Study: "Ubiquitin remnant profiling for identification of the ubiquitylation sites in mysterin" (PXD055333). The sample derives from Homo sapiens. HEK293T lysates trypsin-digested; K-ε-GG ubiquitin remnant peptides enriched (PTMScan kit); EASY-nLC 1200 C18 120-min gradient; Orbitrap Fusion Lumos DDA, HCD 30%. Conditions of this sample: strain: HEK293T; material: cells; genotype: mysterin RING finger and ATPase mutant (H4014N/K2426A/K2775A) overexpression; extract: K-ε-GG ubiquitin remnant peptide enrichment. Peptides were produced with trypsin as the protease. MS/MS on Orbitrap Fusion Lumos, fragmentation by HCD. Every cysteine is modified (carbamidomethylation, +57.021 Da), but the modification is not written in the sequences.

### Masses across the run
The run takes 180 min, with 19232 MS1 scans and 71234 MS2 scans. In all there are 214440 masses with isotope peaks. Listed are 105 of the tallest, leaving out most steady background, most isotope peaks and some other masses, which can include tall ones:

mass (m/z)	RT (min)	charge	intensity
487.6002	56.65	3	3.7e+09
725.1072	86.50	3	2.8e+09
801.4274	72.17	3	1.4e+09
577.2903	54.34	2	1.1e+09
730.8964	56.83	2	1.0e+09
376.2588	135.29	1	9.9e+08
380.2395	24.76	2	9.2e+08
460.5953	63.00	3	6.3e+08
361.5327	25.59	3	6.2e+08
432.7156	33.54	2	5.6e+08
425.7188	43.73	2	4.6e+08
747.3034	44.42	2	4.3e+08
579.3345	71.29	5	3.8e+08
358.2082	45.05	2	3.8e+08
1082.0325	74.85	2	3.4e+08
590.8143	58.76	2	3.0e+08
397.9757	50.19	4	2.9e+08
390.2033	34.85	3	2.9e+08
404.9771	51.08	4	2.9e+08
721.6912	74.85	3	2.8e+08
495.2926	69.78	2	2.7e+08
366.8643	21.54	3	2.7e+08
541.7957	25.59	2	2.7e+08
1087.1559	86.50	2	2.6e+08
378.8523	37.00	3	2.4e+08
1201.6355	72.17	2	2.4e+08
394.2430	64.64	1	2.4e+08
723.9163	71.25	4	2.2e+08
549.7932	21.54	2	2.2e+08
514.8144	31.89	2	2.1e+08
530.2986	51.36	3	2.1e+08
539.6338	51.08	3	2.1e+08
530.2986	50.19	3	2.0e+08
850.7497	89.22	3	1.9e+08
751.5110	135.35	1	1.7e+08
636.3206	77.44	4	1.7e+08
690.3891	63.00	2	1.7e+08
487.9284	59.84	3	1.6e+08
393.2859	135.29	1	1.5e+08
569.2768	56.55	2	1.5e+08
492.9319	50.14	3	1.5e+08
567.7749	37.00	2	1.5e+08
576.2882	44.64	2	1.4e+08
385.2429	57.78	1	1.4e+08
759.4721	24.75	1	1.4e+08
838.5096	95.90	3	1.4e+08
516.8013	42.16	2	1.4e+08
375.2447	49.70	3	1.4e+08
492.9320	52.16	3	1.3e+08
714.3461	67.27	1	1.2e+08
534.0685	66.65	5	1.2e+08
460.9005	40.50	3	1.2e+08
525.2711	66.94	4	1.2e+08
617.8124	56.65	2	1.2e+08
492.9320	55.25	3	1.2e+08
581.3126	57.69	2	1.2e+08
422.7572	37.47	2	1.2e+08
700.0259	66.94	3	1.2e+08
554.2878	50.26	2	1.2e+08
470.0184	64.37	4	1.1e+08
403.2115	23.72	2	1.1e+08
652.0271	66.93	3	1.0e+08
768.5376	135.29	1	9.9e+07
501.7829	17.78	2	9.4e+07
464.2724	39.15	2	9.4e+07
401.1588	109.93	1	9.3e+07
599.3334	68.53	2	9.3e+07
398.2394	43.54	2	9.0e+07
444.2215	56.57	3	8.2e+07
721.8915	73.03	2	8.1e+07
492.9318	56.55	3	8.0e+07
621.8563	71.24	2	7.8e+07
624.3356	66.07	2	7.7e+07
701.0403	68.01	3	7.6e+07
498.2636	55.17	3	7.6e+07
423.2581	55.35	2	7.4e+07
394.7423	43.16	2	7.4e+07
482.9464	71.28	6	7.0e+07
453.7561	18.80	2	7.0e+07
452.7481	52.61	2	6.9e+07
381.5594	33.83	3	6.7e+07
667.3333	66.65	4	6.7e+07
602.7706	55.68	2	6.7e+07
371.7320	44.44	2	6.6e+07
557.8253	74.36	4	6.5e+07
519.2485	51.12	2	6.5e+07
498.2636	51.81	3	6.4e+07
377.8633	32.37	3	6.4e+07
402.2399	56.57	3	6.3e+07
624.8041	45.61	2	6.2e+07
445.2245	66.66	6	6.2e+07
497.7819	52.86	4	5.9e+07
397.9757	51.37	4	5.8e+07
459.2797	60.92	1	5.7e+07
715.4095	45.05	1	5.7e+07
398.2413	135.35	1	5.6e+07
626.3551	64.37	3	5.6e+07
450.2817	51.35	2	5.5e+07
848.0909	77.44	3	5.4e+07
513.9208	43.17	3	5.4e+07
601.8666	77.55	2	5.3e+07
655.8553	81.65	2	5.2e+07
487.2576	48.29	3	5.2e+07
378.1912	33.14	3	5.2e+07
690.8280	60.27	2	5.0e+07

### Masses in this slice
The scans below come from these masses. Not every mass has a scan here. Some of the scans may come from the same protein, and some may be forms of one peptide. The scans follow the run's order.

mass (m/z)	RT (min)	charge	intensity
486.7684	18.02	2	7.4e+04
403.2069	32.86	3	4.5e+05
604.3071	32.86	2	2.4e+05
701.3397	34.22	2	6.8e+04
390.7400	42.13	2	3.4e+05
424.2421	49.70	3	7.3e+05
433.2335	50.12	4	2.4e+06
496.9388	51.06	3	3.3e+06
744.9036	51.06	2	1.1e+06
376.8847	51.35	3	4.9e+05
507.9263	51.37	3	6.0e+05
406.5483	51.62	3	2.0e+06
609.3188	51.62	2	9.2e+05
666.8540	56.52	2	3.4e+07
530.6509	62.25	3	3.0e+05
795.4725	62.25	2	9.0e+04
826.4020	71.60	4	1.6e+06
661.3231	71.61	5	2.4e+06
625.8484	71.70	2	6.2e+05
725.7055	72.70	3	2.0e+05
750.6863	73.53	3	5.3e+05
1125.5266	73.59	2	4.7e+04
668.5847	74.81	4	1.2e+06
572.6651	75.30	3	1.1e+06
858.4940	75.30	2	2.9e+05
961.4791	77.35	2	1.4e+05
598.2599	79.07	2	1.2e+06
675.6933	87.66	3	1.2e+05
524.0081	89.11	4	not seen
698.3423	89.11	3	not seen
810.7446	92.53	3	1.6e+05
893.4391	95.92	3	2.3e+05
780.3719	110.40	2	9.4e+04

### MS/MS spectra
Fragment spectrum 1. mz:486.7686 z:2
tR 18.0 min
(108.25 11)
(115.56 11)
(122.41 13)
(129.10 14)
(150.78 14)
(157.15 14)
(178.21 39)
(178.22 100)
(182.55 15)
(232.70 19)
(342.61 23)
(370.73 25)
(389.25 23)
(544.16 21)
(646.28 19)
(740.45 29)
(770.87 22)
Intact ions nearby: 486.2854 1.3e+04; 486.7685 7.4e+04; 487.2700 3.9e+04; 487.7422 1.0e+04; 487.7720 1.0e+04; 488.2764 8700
Proposed peptide: MTTHLK[GG]K
Estimated probability: 0.85
Next best: MTTHLKK[GG] (confidence 0.05)
Explained peaks for the leading candidate: y2 at 389.25, y5 at 740.45, y5++ at 370.73, y1-H2O at 129.10

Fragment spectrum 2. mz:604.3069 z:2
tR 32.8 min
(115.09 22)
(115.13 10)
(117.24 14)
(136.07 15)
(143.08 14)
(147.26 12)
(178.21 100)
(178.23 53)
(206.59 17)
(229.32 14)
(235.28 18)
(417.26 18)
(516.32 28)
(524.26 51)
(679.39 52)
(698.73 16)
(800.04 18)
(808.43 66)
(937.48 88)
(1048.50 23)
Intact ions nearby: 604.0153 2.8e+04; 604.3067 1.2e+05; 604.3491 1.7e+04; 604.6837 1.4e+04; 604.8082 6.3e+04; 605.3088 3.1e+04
Proposed peptide: AAQEEYVK[GG]R
Estimated probability: 0.99
Explained peaks: y2 at 417.26, y3 at 516.32, y4 at 679.39, y5 at 808.43, y6 at 937.48, b2 at 143.08, y7-NH3 at 1048.50, y7-H2O++ at 524.26, a2 at 115.09, immonium Y at 136.07

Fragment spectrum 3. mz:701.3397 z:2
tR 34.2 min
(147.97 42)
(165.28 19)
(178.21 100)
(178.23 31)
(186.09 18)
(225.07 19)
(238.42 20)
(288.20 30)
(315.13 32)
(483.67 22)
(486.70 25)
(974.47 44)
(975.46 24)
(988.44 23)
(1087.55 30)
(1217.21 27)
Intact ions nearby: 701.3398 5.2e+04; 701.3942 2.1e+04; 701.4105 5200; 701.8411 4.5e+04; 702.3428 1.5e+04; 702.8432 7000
Proposed peptide: NAELEK[GG]DAQNR
Estimated probability: 0.90
Explained peaks: y7 at 974.47, y8 at 1087.55, b2 at 186.09, b3 at 315.13

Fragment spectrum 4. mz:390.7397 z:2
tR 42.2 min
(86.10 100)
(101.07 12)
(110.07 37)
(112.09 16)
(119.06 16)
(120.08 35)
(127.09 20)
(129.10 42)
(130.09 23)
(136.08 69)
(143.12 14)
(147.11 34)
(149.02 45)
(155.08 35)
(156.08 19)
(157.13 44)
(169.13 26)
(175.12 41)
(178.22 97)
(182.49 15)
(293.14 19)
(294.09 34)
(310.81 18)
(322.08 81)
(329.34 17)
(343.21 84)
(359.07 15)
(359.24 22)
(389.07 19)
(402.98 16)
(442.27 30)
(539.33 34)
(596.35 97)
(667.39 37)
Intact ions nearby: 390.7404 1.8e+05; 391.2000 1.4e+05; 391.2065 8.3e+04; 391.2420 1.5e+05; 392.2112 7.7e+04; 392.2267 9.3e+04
Proposed peptide: LAGPVPAR
Estimated probability: 0.98
Explained peaks: y1 at 175.12, y3 at 343.21, y4 at 442.27, y5 at 539.33, y6 at 596.35, y7 at 667.39, a2 at 157.13, immonium L/I at 86.10, immonium R-NH3 at 112.09

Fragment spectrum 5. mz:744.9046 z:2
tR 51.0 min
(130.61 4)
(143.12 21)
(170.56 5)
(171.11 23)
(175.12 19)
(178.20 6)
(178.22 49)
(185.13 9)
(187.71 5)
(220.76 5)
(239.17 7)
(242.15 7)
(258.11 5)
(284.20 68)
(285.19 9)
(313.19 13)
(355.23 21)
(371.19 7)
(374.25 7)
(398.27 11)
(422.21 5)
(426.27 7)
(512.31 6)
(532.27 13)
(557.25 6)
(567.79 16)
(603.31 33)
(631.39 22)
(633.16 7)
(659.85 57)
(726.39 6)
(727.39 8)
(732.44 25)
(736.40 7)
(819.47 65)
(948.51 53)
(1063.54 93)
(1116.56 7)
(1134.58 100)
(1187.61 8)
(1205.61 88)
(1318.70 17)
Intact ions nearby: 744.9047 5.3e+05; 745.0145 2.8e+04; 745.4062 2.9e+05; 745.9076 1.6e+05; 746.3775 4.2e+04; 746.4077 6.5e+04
Proposed peptide: GILAADESTGSIAKR
Estimated probability: 0.99
Explained peaks: y1 at 175.12, y3 at 374.25, y6 at 631.39, y7 at 732.44, y8 at 819.47, y9 at 948.51, y10 at 1063.54, y10++ at 532.27, y11 at 1134.58, y11++ at 567.79, y12 at 1205.61, y12++ at 603.31, y13 at 1318.70, y13++ at 659.85, b2 at 171.11, b3 at 284.20, b4 at 355.23, b5 at 426.27, y11-H2O at 1116.56, y12-H2O at 1187.61, a2 at 143.12, a5 at 398.27, precursor-NH3++ at 736.40, internal LA at 185.13, internal AAD at 258.11, internal LAAD at 371.19

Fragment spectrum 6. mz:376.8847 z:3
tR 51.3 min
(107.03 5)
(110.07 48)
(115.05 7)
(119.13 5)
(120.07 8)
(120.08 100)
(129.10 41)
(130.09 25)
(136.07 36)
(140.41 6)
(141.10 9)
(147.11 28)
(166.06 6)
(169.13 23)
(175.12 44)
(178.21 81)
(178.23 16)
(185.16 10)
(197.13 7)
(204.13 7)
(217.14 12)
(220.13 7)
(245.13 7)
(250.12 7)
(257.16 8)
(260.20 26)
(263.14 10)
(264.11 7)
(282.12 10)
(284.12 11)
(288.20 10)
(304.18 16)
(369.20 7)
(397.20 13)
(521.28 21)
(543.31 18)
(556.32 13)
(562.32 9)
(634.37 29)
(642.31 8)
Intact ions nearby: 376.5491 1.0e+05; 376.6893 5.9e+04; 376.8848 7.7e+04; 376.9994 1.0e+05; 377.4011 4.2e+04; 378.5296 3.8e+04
Proposed peptide: unassigned

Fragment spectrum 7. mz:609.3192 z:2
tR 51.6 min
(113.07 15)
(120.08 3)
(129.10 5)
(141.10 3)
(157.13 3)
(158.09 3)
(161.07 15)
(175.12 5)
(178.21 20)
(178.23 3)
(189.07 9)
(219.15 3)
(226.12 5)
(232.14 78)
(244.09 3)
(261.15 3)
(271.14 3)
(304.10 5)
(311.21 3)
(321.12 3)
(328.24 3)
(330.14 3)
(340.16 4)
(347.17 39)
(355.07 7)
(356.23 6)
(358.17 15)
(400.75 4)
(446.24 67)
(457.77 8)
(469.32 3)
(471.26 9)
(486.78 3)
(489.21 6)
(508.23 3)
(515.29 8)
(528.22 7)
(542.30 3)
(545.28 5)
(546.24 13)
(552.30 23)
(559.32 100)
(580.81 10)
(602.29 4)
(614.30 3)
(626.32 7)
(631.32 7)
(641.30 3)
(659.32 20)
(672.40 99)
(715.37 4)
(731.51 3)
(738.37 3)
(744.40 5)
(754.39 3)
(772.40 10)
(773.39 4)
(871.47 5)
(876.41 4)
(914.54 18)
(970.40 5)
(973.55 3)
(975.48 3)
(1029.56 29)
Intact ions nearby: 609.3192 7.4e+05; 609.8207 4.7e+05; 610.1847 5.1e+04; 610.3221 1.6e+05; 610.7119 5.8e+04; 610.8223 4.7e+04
Proposed peptide: GMDK[GG]LIVDGR
Estimated probability: 0.99
Explained peaks: y1 at 175.12, y2 at 232.14, y3 at 347.17, y4 at 446.24, y5 at 559.32, y6 at 672.40, y7 at 914.54, y7++ at 457.77, y8 at 1029.56, y8++ at 515.29, y9++ at 580.81, b2 at 189.07, b3 at 304.10, b4 at 546.24, b5 at 659.32, b6 at 772.40, b7 at 871.47, y1-NH3 at 158.09, y3-NH3 at 330.14, y5-NH3 at 542.30, b4-H2O at 528.22, b5-H2O at 641.30, b6-H2O at 754.39, a2 at 161.07, a5 at 631.32, internal K[GG]L-CO at 328.24, internal K[GG]L at 356.23, internal DK[GG] at 358.17, internal DK[GG]L at 471.26, internal MDK[GG] at 489.21, internal MDK[GG]L at 602.29

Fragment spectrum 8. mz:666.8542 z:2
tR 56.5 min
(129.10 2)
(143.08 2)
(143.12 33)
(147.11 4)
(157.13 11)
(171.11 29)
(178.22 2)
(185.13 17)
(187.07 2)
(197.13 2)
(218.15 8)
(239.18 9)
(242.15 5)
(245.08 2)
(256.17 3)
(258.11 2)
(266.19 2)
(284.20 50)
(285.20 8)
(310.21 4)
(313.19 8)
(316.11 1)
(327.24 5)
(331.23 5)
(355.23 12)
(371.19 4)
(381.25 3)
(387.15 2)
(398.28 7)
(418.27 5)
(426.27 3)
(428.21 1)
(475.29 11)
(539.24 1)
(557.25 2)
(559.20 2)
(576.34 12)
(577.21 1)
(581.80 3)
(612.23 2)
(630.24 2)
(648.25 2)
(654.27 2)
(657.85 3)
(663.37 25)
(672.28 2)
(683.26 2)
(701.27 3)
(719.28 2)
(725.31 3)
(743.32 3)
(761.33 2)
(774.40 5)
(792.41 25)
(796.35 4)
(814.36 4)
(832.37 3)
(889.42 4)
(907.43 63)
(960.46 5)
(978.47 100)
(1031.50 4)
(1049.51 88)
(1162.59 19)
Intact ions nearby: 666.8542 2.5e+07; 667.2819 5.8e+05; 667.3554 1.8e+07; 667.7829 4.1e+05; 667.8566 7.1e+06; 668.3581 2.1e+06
Relative to scan 5, the neutral mass is about 156.10 Da lighter. Recurring here: scan 5's b2, b3, b4 and b5. Shifted by that mass: scan 5's y3 to 218.15 (y2 here), y6 to 475.29 (y5 here), y7 to 576.34 (y6 here), y8 to 663.37 (y7 here), y9 to 792.41 (y8 here).
Proposed peptide: GILAADESTGSIAK
Estimated probability: 0.99
Explained peaks: y1 at 147.11, y2 at 218.15, y3 at 331.23, y4 at 418.27, y5 at 475.29, y6 at 576.34, y7 at 663.37, y8 at 792.41, y9 at 907.43, y10 at 978.47, y11 at 1049.51, y12 at 1162.59, y12++ at 581.80, b2 at 171.11, b3 at 284.20, b4 at 355.23, b5 at 426.27, y1-H2O at 129.10, y8-H2O at 774.40, y9-H2O at 889.42, y10-H2O at 960.46, y11-H2O at 1031.50, b3-H2O at 266.19, a2 at 143.12, a4 at 327.24, a5 at 398.28, precursor-H2O++ at 657.85, internal AA at 143.08, internal LA-CO at 157.13, internal LA at 185.13, internal AD at 187.07, internal DE at 245.08, internal LAA at 256.17, internal AAD at 258.11, internal ADE at 316.11, internal LAAD at 371.19, internal AADE at 387.15

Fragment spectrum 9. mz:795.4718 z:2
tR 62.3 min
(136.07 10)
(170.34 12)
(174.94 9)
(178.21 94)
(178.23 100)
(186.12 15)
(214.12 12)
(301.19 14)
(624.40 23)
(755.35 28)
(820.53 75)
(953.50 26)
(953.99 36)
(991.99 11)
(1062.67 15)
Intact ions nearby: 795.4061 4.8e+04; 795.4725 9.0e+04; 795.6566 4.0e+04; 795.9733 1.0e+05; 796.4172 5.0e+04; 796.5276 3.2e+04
Proposed peptide: NVSNLK[GG]PVPLIGPK
Estimated probability: 0.90
Explained peaks: y3 at 301.19, y6 at 624.40, y8 at 820.53, y9 at 1062.67, b2 at 214.12, a2 at 186.12

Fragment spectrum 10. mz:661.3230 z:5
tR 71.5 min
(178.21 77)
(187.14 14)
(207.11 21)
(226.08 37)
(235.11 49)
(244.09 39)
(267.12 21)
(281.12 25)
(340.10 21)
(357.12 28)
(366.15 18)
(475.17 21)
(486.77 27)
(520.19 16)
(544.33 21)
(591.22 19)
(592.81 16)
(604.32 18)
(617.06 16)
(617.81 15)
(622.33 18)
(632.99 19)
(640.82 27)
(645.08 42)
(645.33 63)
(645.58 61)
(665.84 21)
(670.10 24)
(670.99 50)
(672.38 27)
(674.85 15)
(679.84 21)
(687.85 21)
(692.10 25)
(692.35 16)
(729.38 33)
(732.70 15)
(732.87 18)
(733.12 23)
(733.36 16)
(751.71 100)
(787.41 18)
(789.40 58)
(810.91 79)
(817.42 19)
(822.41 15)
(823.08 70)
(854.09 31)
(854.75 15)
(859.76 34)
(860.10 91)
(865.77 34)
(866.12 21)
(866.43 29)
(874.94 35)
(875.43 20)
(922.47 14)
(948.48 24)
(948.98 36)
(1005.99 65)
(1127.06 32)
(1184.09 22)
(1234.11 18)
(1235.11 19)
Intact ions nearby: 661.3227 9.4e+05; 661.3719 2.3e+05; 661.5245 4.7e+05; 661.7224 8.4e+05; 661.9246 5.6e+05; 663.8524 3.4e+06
Proposed peptide: ENMYAVQTLK[GG]DFQYVDRDGKDQGVNVR
Estimated probability: 0.99
Explained peaks: y5 at 544.33, y6 at 672.38, y7 at 787.41, y9++ at 486.77, y11++ at 622.33, y12++ at 679.84, y13++ at 729.38, y14++ at 810.91, y15++ at 874.94, y16++ at 948.48, y17++ at 1005.99, y17+++ at 670.99, y18++ at 1127.06, y18+++ at 751.71, y19+++ at 789.40, y20++ at 1234.11, y20+++ at 823.08, y21+++ at 865.77, y23+++ at 922.47, b2 at 244.09, y15-NH3++ at 866.43, b2-H2O at 226.08, b3-H2O at 357.12, b4-H2O at 520.19, b5-H2O at 591.22, internal YA-CO at 207.11, internal YA at 235.11, internal MYA at 366.15, y16++ M+1 at 948.98

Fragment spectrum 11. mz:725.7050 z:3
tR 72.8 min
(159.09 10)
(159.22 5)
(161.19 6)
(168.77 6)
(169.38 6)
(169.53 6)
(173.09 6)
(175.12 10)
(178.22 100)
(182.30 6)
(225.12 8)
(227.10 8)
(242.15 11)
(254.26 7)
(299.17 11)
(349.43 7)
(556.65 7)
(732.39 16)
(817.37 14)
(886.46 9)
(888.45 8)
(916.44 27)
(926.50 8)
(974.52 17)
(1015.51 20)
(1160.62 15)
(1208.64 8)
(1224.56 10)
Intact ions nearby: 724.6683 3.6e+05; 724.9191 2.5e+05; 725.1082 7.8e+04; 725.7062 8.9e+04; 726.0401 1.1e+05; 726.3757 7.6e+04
Proposed peptide: RTEDDSLVVWK[GG]EVDLTR
Estimated probability: 0.90
Explained peaks: y1 at 175.12, y6 at 732.39, y7 at 974.52, y8 at 1160.62, b7 at 817.37, b8 at 916.44, b9 at 1015.51, y14-NH3++ at 886.46, immonium W at 159.09

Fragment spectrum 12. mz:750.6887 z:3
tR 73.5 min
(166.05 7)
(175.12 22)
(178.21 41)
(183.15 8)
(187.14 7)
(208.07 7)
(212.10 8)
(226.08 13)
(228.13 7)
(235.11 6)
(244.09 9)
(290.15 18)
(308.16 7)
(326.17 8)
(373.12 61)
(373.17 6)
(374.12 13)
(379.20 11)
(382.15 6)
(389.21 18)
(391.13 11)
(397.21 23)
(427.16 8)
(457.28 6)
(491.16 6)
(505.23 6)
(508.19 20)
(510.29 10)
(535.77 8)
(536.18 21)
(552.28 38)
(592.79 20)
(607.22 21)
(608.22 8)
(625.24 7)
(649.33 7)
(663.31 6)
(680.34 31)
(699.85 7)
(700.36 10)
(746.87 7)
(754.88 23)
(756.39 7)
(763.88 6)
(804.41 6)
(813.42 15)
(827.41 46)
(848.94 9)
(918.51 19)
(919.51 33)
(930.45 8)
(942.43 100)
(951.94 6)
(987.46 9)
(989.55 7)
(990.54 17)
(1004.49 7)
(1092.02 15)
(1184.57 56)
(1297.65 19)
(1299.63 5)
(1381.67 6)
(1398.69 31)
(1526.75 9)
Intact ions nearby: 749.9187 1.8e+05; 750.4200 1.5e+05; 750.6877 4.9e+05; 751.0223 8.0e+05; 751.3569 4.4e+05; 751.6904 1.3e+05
Proposed peptide: ENM[Oxidation]YAVQTLK[GG]DFQYVDR
Estimated probability: 0.99
Explained peaks: y1 at 175.12, y2 at 290.15, y3 at 389.21, y4 at 552.28, y5 at 680.34, y6 at 827.41, y7 at 942.43, y8 at 1184.57, y8++ at 592.79, y9 at 1297.65, y9++ at 649.33, y10 at 1398.69, y10++ at 699.85, y11 at 1526.75, y11++ at 763.88, y12++ at 813.42, y13++ at 848.94, b2 at 244.09, b3 at 391.13, b5 at 625.24, y5-NH3 at 663.31, y10-NH3 at 1381.67, y11-H2O++ at 754.88, y12-H2O++ at 804.41, b2-H2O at 226.08, b3-H2O at 373.12, b4-H2O at 536.18, b5-H2O at 607.22, internal VQ at 228.13, internal YA at 235.11, internal M[Oxidation]YA at 382.15, internal TLK[GG] at 457.28

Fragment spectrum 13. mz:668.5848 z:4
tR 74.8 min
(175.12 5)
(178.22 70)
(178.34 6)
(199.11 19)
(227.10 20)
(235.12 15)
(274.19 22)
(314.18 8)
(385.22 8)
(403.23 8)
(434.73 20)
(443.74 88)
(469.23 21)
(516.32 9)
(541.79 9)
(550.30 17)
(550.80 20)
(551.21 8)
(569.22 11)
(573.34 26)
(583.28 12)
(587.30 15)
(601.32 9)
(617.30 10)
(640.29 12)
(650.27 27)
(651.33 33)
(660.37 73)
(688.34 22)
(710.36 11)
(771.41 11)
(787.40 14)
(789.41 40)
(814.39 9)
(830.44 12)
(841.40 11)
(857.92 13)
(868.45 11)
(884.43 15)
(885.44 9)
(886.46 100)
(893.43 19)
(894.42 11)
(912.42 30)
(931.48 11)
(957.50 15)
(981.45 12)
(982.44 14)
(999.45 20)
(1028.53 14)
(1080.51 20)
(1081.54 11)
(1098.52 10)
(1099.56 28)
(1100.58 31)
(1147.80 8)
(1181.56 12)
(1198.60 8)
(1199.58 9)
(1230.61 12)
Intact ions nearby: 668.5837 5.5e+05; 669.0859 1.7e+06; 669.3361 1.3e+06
Proposed peptide: GLSVHTDMASVTK[GG]AMAAPESGLEVR
Estimated probability: 0.99
Explained peaks: y1 at 175.12, y2 at 274.19, y3 at 403.23, y4 at 516.32, y5 at 573.34, y6 at 660.37, y7 at 789.41, y8 at 886.46, y8++ at 443.74, y9 at 957.50, y10 at 1028.53, y12 at 1230.61, y14++ at 787.40, y16+++ at 587.30, b7 at 710.36, b8 at 841.40, b9 at 912.42, b10 at 999.45, b11 at 1098.52, b12 at 1199.58, b16++ at 857.92, b17++ at 893.43, y3-H2O at 385.22, y7-H2O at 771.41, y8-H2O at 868.45, y8-H2O++ at 434.73, y22-H2O++ at 1198.60, b9-H2O at 894.42, b10-H2O at 981.45, b11-H2O at 1080.51, b12-H2O at 1181.56, b17-H2O++ at 884.43, internal PE-CO at 199.11, internal PE at 227.10, b10-H2O M+1 at 982.44

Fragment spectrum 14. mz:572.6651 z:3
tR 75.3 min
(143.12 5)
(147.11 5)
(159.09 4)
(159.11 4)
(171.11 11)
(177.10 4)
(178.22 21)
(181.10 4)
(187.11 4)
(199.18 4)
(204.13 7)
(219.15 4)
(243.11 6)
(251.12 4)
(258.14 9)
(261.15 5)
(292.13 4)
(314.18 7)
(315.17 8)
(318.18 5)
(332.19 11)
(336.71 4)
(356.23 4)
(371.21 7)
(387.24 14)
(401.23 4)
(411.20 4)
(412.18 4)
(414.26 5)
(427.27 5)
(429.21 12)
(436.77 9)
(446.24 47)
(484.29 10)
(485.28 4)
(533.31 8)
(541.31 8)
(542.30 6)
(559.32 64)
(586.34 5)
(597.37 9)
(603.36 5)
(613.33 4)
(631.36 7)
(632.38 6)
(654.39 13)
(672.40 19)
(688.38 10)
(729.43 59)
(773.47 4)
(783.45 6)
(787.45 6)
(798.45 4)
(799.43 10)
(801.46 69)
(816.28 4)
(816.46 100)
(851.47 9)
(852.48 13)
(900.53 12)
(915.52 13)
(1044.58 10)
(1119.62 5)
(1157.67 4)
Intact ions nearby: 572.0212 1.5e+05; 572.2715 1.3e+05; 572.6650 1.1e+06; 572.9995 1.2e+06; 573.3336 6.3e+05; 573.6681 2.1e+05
Proposed peptide: LGAK[GG]LGFVSGLINQGK
Estimated probability: 0.99
Explained peaks: y1 at 147.11, y2 at 204.13, y3 at 332.19, y4 at 446.24, y5 at 559.32, y6 at 672.40, y6++ at 336.71, y7 at 729.43, y8 at 816.46, y9 at 915.52, y11 at 1119.62, b2 at 171.11, b4 at 484.29, b5 at 597.37, b6 at 654.39, b7 at 801.46, b7++ at 401.23, b8 at 900.53, b10 at 1044.58, b11 at 1157.67, y2-NH3 at 187.11, y3-H2O at 314.18, y3-NH3 at 315.17, y4-NH3 at 429.21, y5-NH3 at 542.30, y8-H2O at 798.45, y8-NH3 at 799.43, b7-H2O at 783.45, b9-H2O++ at 485.28, a2 at 143.12, a7 at 773.47, internal NQ at 243.11, internal SGL at 258.14, internal LGF at 318.18, internal K[GG]L at 356.23, internal AK[GG]L at 427.27

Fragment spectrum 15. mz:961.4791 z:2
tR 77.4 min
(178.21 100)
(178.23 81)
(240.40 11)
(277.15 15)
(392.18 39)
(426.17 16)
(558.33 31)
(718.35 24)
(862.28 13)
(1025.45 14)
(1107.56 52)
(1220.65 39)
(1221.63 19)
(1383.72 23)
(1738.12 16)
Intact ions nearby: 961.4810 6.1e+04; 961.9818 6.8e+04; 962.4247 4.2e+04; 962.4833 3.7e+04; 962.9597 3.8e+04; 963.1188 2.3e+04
Proposed peptide: LYDFYLFK[GG]CPQSVK
Estimated probability: 0.99
Explained peaks: y5 at 558.33, y6 at 718.35, y8 at 1107.56, y9 at 1220.65, y10 at 1383.72, b2 at 277.15, b3 at 392.18, internal YDF at 426.17

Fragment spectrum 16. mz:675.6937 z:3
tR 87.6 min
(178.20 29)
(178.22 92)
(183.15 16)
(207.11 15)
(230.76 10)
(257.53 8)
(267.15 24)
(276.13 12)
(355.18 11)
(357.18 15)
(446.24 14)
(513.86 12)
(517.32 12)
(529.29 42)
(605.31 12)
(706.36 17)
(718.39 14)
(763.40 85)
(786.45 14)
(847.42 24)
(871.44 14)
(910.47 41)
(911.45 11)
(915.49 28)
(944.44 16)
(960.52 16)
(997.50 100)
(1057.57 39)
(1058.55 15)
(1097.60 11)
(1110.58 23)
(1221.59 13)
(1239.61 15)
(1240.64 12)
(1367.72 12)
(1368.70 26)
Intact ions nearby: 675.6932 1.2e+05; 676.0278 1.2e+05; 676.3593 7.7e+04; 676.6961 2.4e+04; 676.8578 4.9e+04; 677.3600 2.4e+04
Proposed peptide: LGFAGLVQEISFGTTK[GG]DK
Estimated probability: 0.85
Explained peaks: y4 at 605.31, y5 at 706.36, y6 at 763.40, y7 at 910.47, y8 at 997.50, y9 at 1110.58, y10 at 1239.61, b5 at 446.24, b8 at 786.45, b9 at 915.49, y10-H2O at 1221.59, b11-H2O at 1097.60, internal GFA at 276.13
Probable co-eluting peptide: FFPLESWQIGK/2 at m/z 676.36, with y6 at 718.39, y7 at 847.42, y8 at 960.52, y9 at 1057.57

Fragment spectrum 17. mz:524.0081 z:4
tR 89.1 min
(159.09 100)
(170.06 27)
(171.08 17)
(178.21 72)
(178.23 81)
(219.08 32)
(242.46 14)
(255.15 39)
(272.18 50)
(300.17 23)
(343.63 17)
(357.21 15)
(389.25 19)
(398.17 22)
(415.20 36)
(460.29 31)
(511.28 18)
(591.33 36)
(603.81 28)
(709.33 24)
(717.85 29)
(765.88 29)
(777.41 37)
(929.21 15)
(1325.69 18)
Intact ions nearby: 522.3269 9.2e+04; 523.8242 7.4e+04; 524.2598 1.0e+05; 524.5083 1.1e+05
Proposed peptide: WLDMLNNWDKWMAK[GG]K
Estimated probability: 0.98
Explained peaks: y2 at 389.25, y3 at 460.29, y4 at 591.33, y5 at 777.41, y8++ at 603.81, y10++ at 717.85, b2 at 300.17, b3 at 415.20, y10-NH3++ at 709.33, y11-NH3++ at 765.88, a2 at 272.18, immonium W at 159.09

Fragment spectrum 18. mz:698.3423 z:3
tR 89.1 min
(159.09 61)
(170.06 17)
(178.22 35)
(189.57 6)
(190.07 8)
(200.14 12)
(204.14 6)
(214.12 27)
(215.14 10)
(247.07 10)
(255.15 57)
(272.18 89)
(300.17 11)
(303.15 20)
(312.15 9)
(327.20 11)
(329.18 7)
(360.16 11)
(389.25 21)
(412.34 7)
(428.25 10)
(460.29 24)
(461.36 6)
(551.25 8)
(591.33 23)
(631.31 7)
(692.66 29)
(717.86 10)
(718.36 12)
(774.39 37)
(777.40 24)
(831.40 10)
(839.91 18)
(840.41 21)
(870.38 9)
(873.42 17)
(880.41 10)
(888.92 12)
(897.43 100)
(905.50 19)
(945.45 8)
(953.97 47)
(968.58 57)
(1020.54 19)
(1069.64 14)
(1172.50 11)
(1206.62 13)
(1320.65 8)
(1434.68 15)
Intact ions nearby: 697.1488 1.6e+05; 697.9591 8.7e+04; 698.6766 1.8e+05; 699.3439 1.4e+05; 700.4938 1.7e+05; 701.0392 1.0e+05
The same neutral mass as scan 17, in a different charge state and at about the same time. Recurring here: that scan's b2, y2, y3, y4, y5 and y10++.
Proposed peptide: WLDMLNNWDKWMAK[GG]K
Estimated probability: 0.90
Next best: WLDMLNNWDKWMAKK[GG] (confidence 0.05)
Explained peaks for the leading candidate: y2 at 389.25, y3 at 460.29, y4 at 591.33, y5 at 777.40, y6 at 905.50, y7 at 1020.54, y8 at 1206.62, y9 at 1320.65, y10 at 1434.68, y10++ at 717.86, y11++ at 774.39, y12++ at 839.91, y13++ at 897.43, y14++ at 953.97, b2 at 300.17, y12-NH3++ at 831.40, y13-NH3++ at 888.92, y14-NH3++ at 945.45, b7-NH3 at 870.38, a2 at 272.18, precursor-NH3+++ at 692.66, internal DM at 247.07, internal LDM at 360.16, immonium W at 159.09, y10++ M+1 at 718.36, y12++ M+1 at 840.41

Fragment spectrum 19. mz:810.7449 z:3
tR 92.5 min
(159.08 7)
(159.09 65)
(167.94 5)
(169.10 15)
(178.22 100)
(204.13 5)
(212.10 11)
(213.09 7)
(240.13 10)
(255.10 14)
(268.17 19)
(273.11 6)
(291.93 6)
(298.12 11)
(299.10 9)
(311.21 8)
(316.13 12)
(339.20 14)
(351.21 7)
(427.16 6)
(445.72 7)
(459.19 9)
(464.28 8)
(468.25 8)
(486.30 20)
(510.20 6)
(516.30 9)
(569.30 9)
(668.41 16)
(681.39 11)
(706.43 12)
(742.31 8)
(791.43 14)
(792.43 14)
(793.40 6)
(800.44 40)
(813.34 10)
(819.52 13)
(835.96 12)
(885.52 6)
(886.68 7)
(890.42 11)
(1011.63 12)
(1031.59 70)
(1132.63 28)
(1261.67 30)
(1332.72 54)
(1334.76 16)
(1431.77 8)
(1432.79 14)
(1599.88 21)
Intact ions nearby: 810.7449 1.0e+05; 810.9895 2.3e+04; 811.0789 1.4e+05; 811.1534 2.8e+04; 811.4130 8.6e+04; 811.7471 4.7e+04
Proposed peptide: [Acetyl]-TEWETAAPAVAETPDIK[GG]LFGK
Estimated probability: 0.99
Explained peaks: y2 at 204.13, y3 at 351.21, y4 at 464.28, y5 at 706.43, y6 at 819.52, y8 at 1031.59, y8++ at 516.30, y9 at 1132.63, y10 at 1261.67, y11 at 1332.72, y12 at 1431.77, y14 at 1599.88, y14++ at 800.44, y15++ at 835.96, b2 at 273.11, b3 at 459.19, y14-H2O++ at 791.43, b2-H2O at 255.10, b6-H2O at 742.31, b7-H2O at 813.34, internal AP at 169.10, internal PD at 213.09, internal AAP at 240.13, internal PAV at 268.17, internal EW-H2O at 298.12, internal EW at 316.13, internal APAV at 339.20, internal PAVAE at 468.25, internal PDIK[GG]L at 681.39, immonium W at 159.09

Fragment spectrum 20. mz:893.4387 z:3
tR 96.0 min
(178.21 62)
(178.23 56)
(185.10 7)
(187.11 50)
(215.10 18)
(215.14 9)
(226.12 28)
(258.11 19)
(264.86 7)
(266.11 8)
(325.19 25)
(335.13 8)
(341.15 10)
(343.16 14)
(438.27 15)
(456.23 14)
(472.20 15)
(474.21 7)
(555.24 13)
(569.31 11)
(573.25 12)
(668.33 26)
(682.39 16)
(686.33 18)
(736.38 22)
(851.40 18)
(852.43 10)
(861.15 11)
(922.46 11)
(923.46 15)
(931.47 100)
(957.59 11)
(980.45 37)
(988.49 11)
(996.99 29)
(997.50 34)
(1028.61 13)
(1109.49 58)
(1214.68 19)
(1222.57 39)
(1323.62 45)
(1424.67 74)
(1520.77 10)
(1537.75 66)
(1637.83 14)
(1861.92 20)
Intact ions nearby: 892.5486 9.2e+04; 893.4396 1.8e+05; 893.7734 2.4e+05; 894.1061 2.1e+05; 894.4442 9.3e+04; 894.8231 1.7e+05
Proposed peptide: DVQETLMPQVLTTLEEDSK[GG]MTR
Estimated probability: 0.99
Explained peaks: y5 at 736.38, y6 at 851.40, y7 at 980.45, y8 at 1109.49, y8++ at 555.24, y9 at 1222.57, y10 at 1323.62, y11 at 1424.67, y12 at 1537.75, y15 at 1861.92, y15++ at 931.47, y16++ at 996.99, b2 at 215.10, b3 at 343.16, b4 at 472.20, b5 at 573.25, b6 at 686.33, y15-H2O++ at 922.46, y16-NH3++ at 988.49, b6-H2O at 668.33, a2 at 187.11, internal TL at 215.14, internal PQ at 226.12, internal QE at 258.11, internal PQV at 325.19, internal PQVL at 438.27, internal MPQV at 456.23

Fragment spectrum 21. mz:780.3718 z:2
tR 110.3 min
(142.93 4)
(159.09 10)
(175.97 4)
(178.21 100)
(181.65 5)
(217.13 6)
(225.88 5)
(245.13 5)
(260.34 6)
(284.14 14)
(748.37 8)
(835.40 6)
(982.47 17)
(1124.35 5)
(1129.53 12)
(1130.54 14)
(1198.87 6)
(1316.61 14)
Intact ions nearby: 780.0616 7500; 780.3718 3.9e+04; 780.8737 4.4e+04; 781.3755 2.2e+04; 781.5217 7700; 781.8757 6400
Proposed peptide: FPWFFSFGYFSK
Estimated probability: 0.90
Explained peaks: y6 at 748.37, y7 at 835.40, y8 at 982.47, y9 at 1129.53, b2 at 245.13, a2 at 217.13, immonium W at 159.09, y9 M+1 at 1130.54

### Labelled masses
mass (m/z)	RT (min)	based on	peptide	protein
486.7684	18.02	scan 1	MTTHLK[GG]K (site uncertain)	SUMO1
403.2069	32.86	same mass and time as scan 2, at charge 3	AAQEEYVK[GG]R	ALDOA
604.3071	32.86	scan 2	AAQEEYVK[GG]R	ALDOA
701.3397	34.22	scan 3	NAELEK[GG]DAQNR	QRICH1
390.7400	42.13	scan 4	LAGPVPAR	DNAAF5
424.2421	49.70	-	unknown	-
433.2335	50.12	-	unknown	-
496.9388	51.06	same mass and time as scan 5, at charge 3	GILAADESTGSIAKR	ALDOA
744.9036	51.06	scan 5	GILAADESTGSIAKR	ALDOA
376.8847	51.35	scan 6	unknown	-
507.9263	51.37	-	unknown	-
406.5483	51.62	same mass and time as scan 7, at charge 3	GMDK[GG]LIVDGR	CCT7
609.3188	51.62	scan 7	GMDK[GG]LIVDGR	CCT7
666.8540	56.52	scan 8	GILAADESTGSIAK	ALDOA
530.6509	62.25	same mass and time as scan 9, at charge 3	NVSNLK[GG]PVPLIGPK	SCCPDH
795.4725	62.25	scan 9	NVSNLK[GG]PVPLIGPK	SCCPDH
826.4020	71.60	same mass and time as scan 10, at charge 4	ENMYAVQTLK[GG]DFQYVDRDGKDQGVNVR	EPN1
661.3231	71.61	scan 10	ENMYAVQTLK[GG]DFQYVDRDGKDQGVNVR	EPN1
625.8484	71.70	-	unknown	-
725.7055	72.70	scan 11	RTEDDSLVVWK[GG]EVDLTR	NEK9
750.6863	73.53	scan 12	ENM[Oxidation]YAVQTLK[GG]DFQYVDR	EPN1
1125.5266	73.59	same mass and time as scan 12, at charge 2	ENM[Oxidation]YAVQTLK[GG]DFQYVDR	EPN1
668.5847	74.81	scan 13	GLSVHTDMASVTK[GG]AMAAPESGLEVR	DVL2
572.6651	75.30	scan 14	LGAK[GG]LGFVSGLINQGK	ATP6V0A2
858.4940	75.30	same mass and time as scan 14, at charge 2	LGAK[GG]LGFVSGLINQGK	ATP6V0A2
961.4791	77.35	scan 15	LYDFYLFK[GG]CPQSVK	QRICH1
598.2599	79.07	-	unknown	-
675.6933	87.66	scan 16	LGFAGLVQEISFGTTK[GG]DK	CCT5
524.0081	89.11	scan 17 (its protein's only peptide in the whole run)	WLDMLNNWDKWMAK[GG]K	TBC1D10A (rests on one peptide)
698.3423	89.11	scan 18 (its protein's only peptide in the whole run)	WLDMLNNWDKWMAK[GG]K (site uncertain)	TBC1D10A (rests on one peptide)
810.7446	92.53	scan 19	[Acetyl]-TEWETAAPAVAETPDIK[GG]LFGK	RPS5
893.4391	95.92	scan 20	DVQETLMPQVLTTLEEDSK[GG]MTR	DNAAF5
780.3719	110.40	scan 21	FPWFFSFGYFSK	SCCPDH

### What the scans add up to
- Scans 2, 5 and 8: 3 peptides of Fructose-bisphosphate aldolase A (ALDOA, P04075). These scans cover residues 29-43 and 323-331 of its 364 residues.
- Scans 3 and 15: 2 peptides of Transcriptional regulator QRICH1 (QRICH1, Q2TAL8). These scans cover residues 490-500 and 705-718 of its 776 residues.
- Scans 4 and 20: 2 peptides of Dynein axonemal assembly factor 5 (DNAAF5, Q86Y56). These scans cover residues 125-132 and 697-718 of its 855 residues.
- Scans 9 and 21: 2 peptides of Saccharopine dehydrogenase-like oxidoreductase (SCCPDH, Q8NBX0). These scans cover residues 215-228 and 312-323 of its 429 residues.
- Scans 10 and 12: 2 peptides of Epsin-1 (EPN1, Q9Y6I3). These scans cover residues 98-124 of its 576 residues.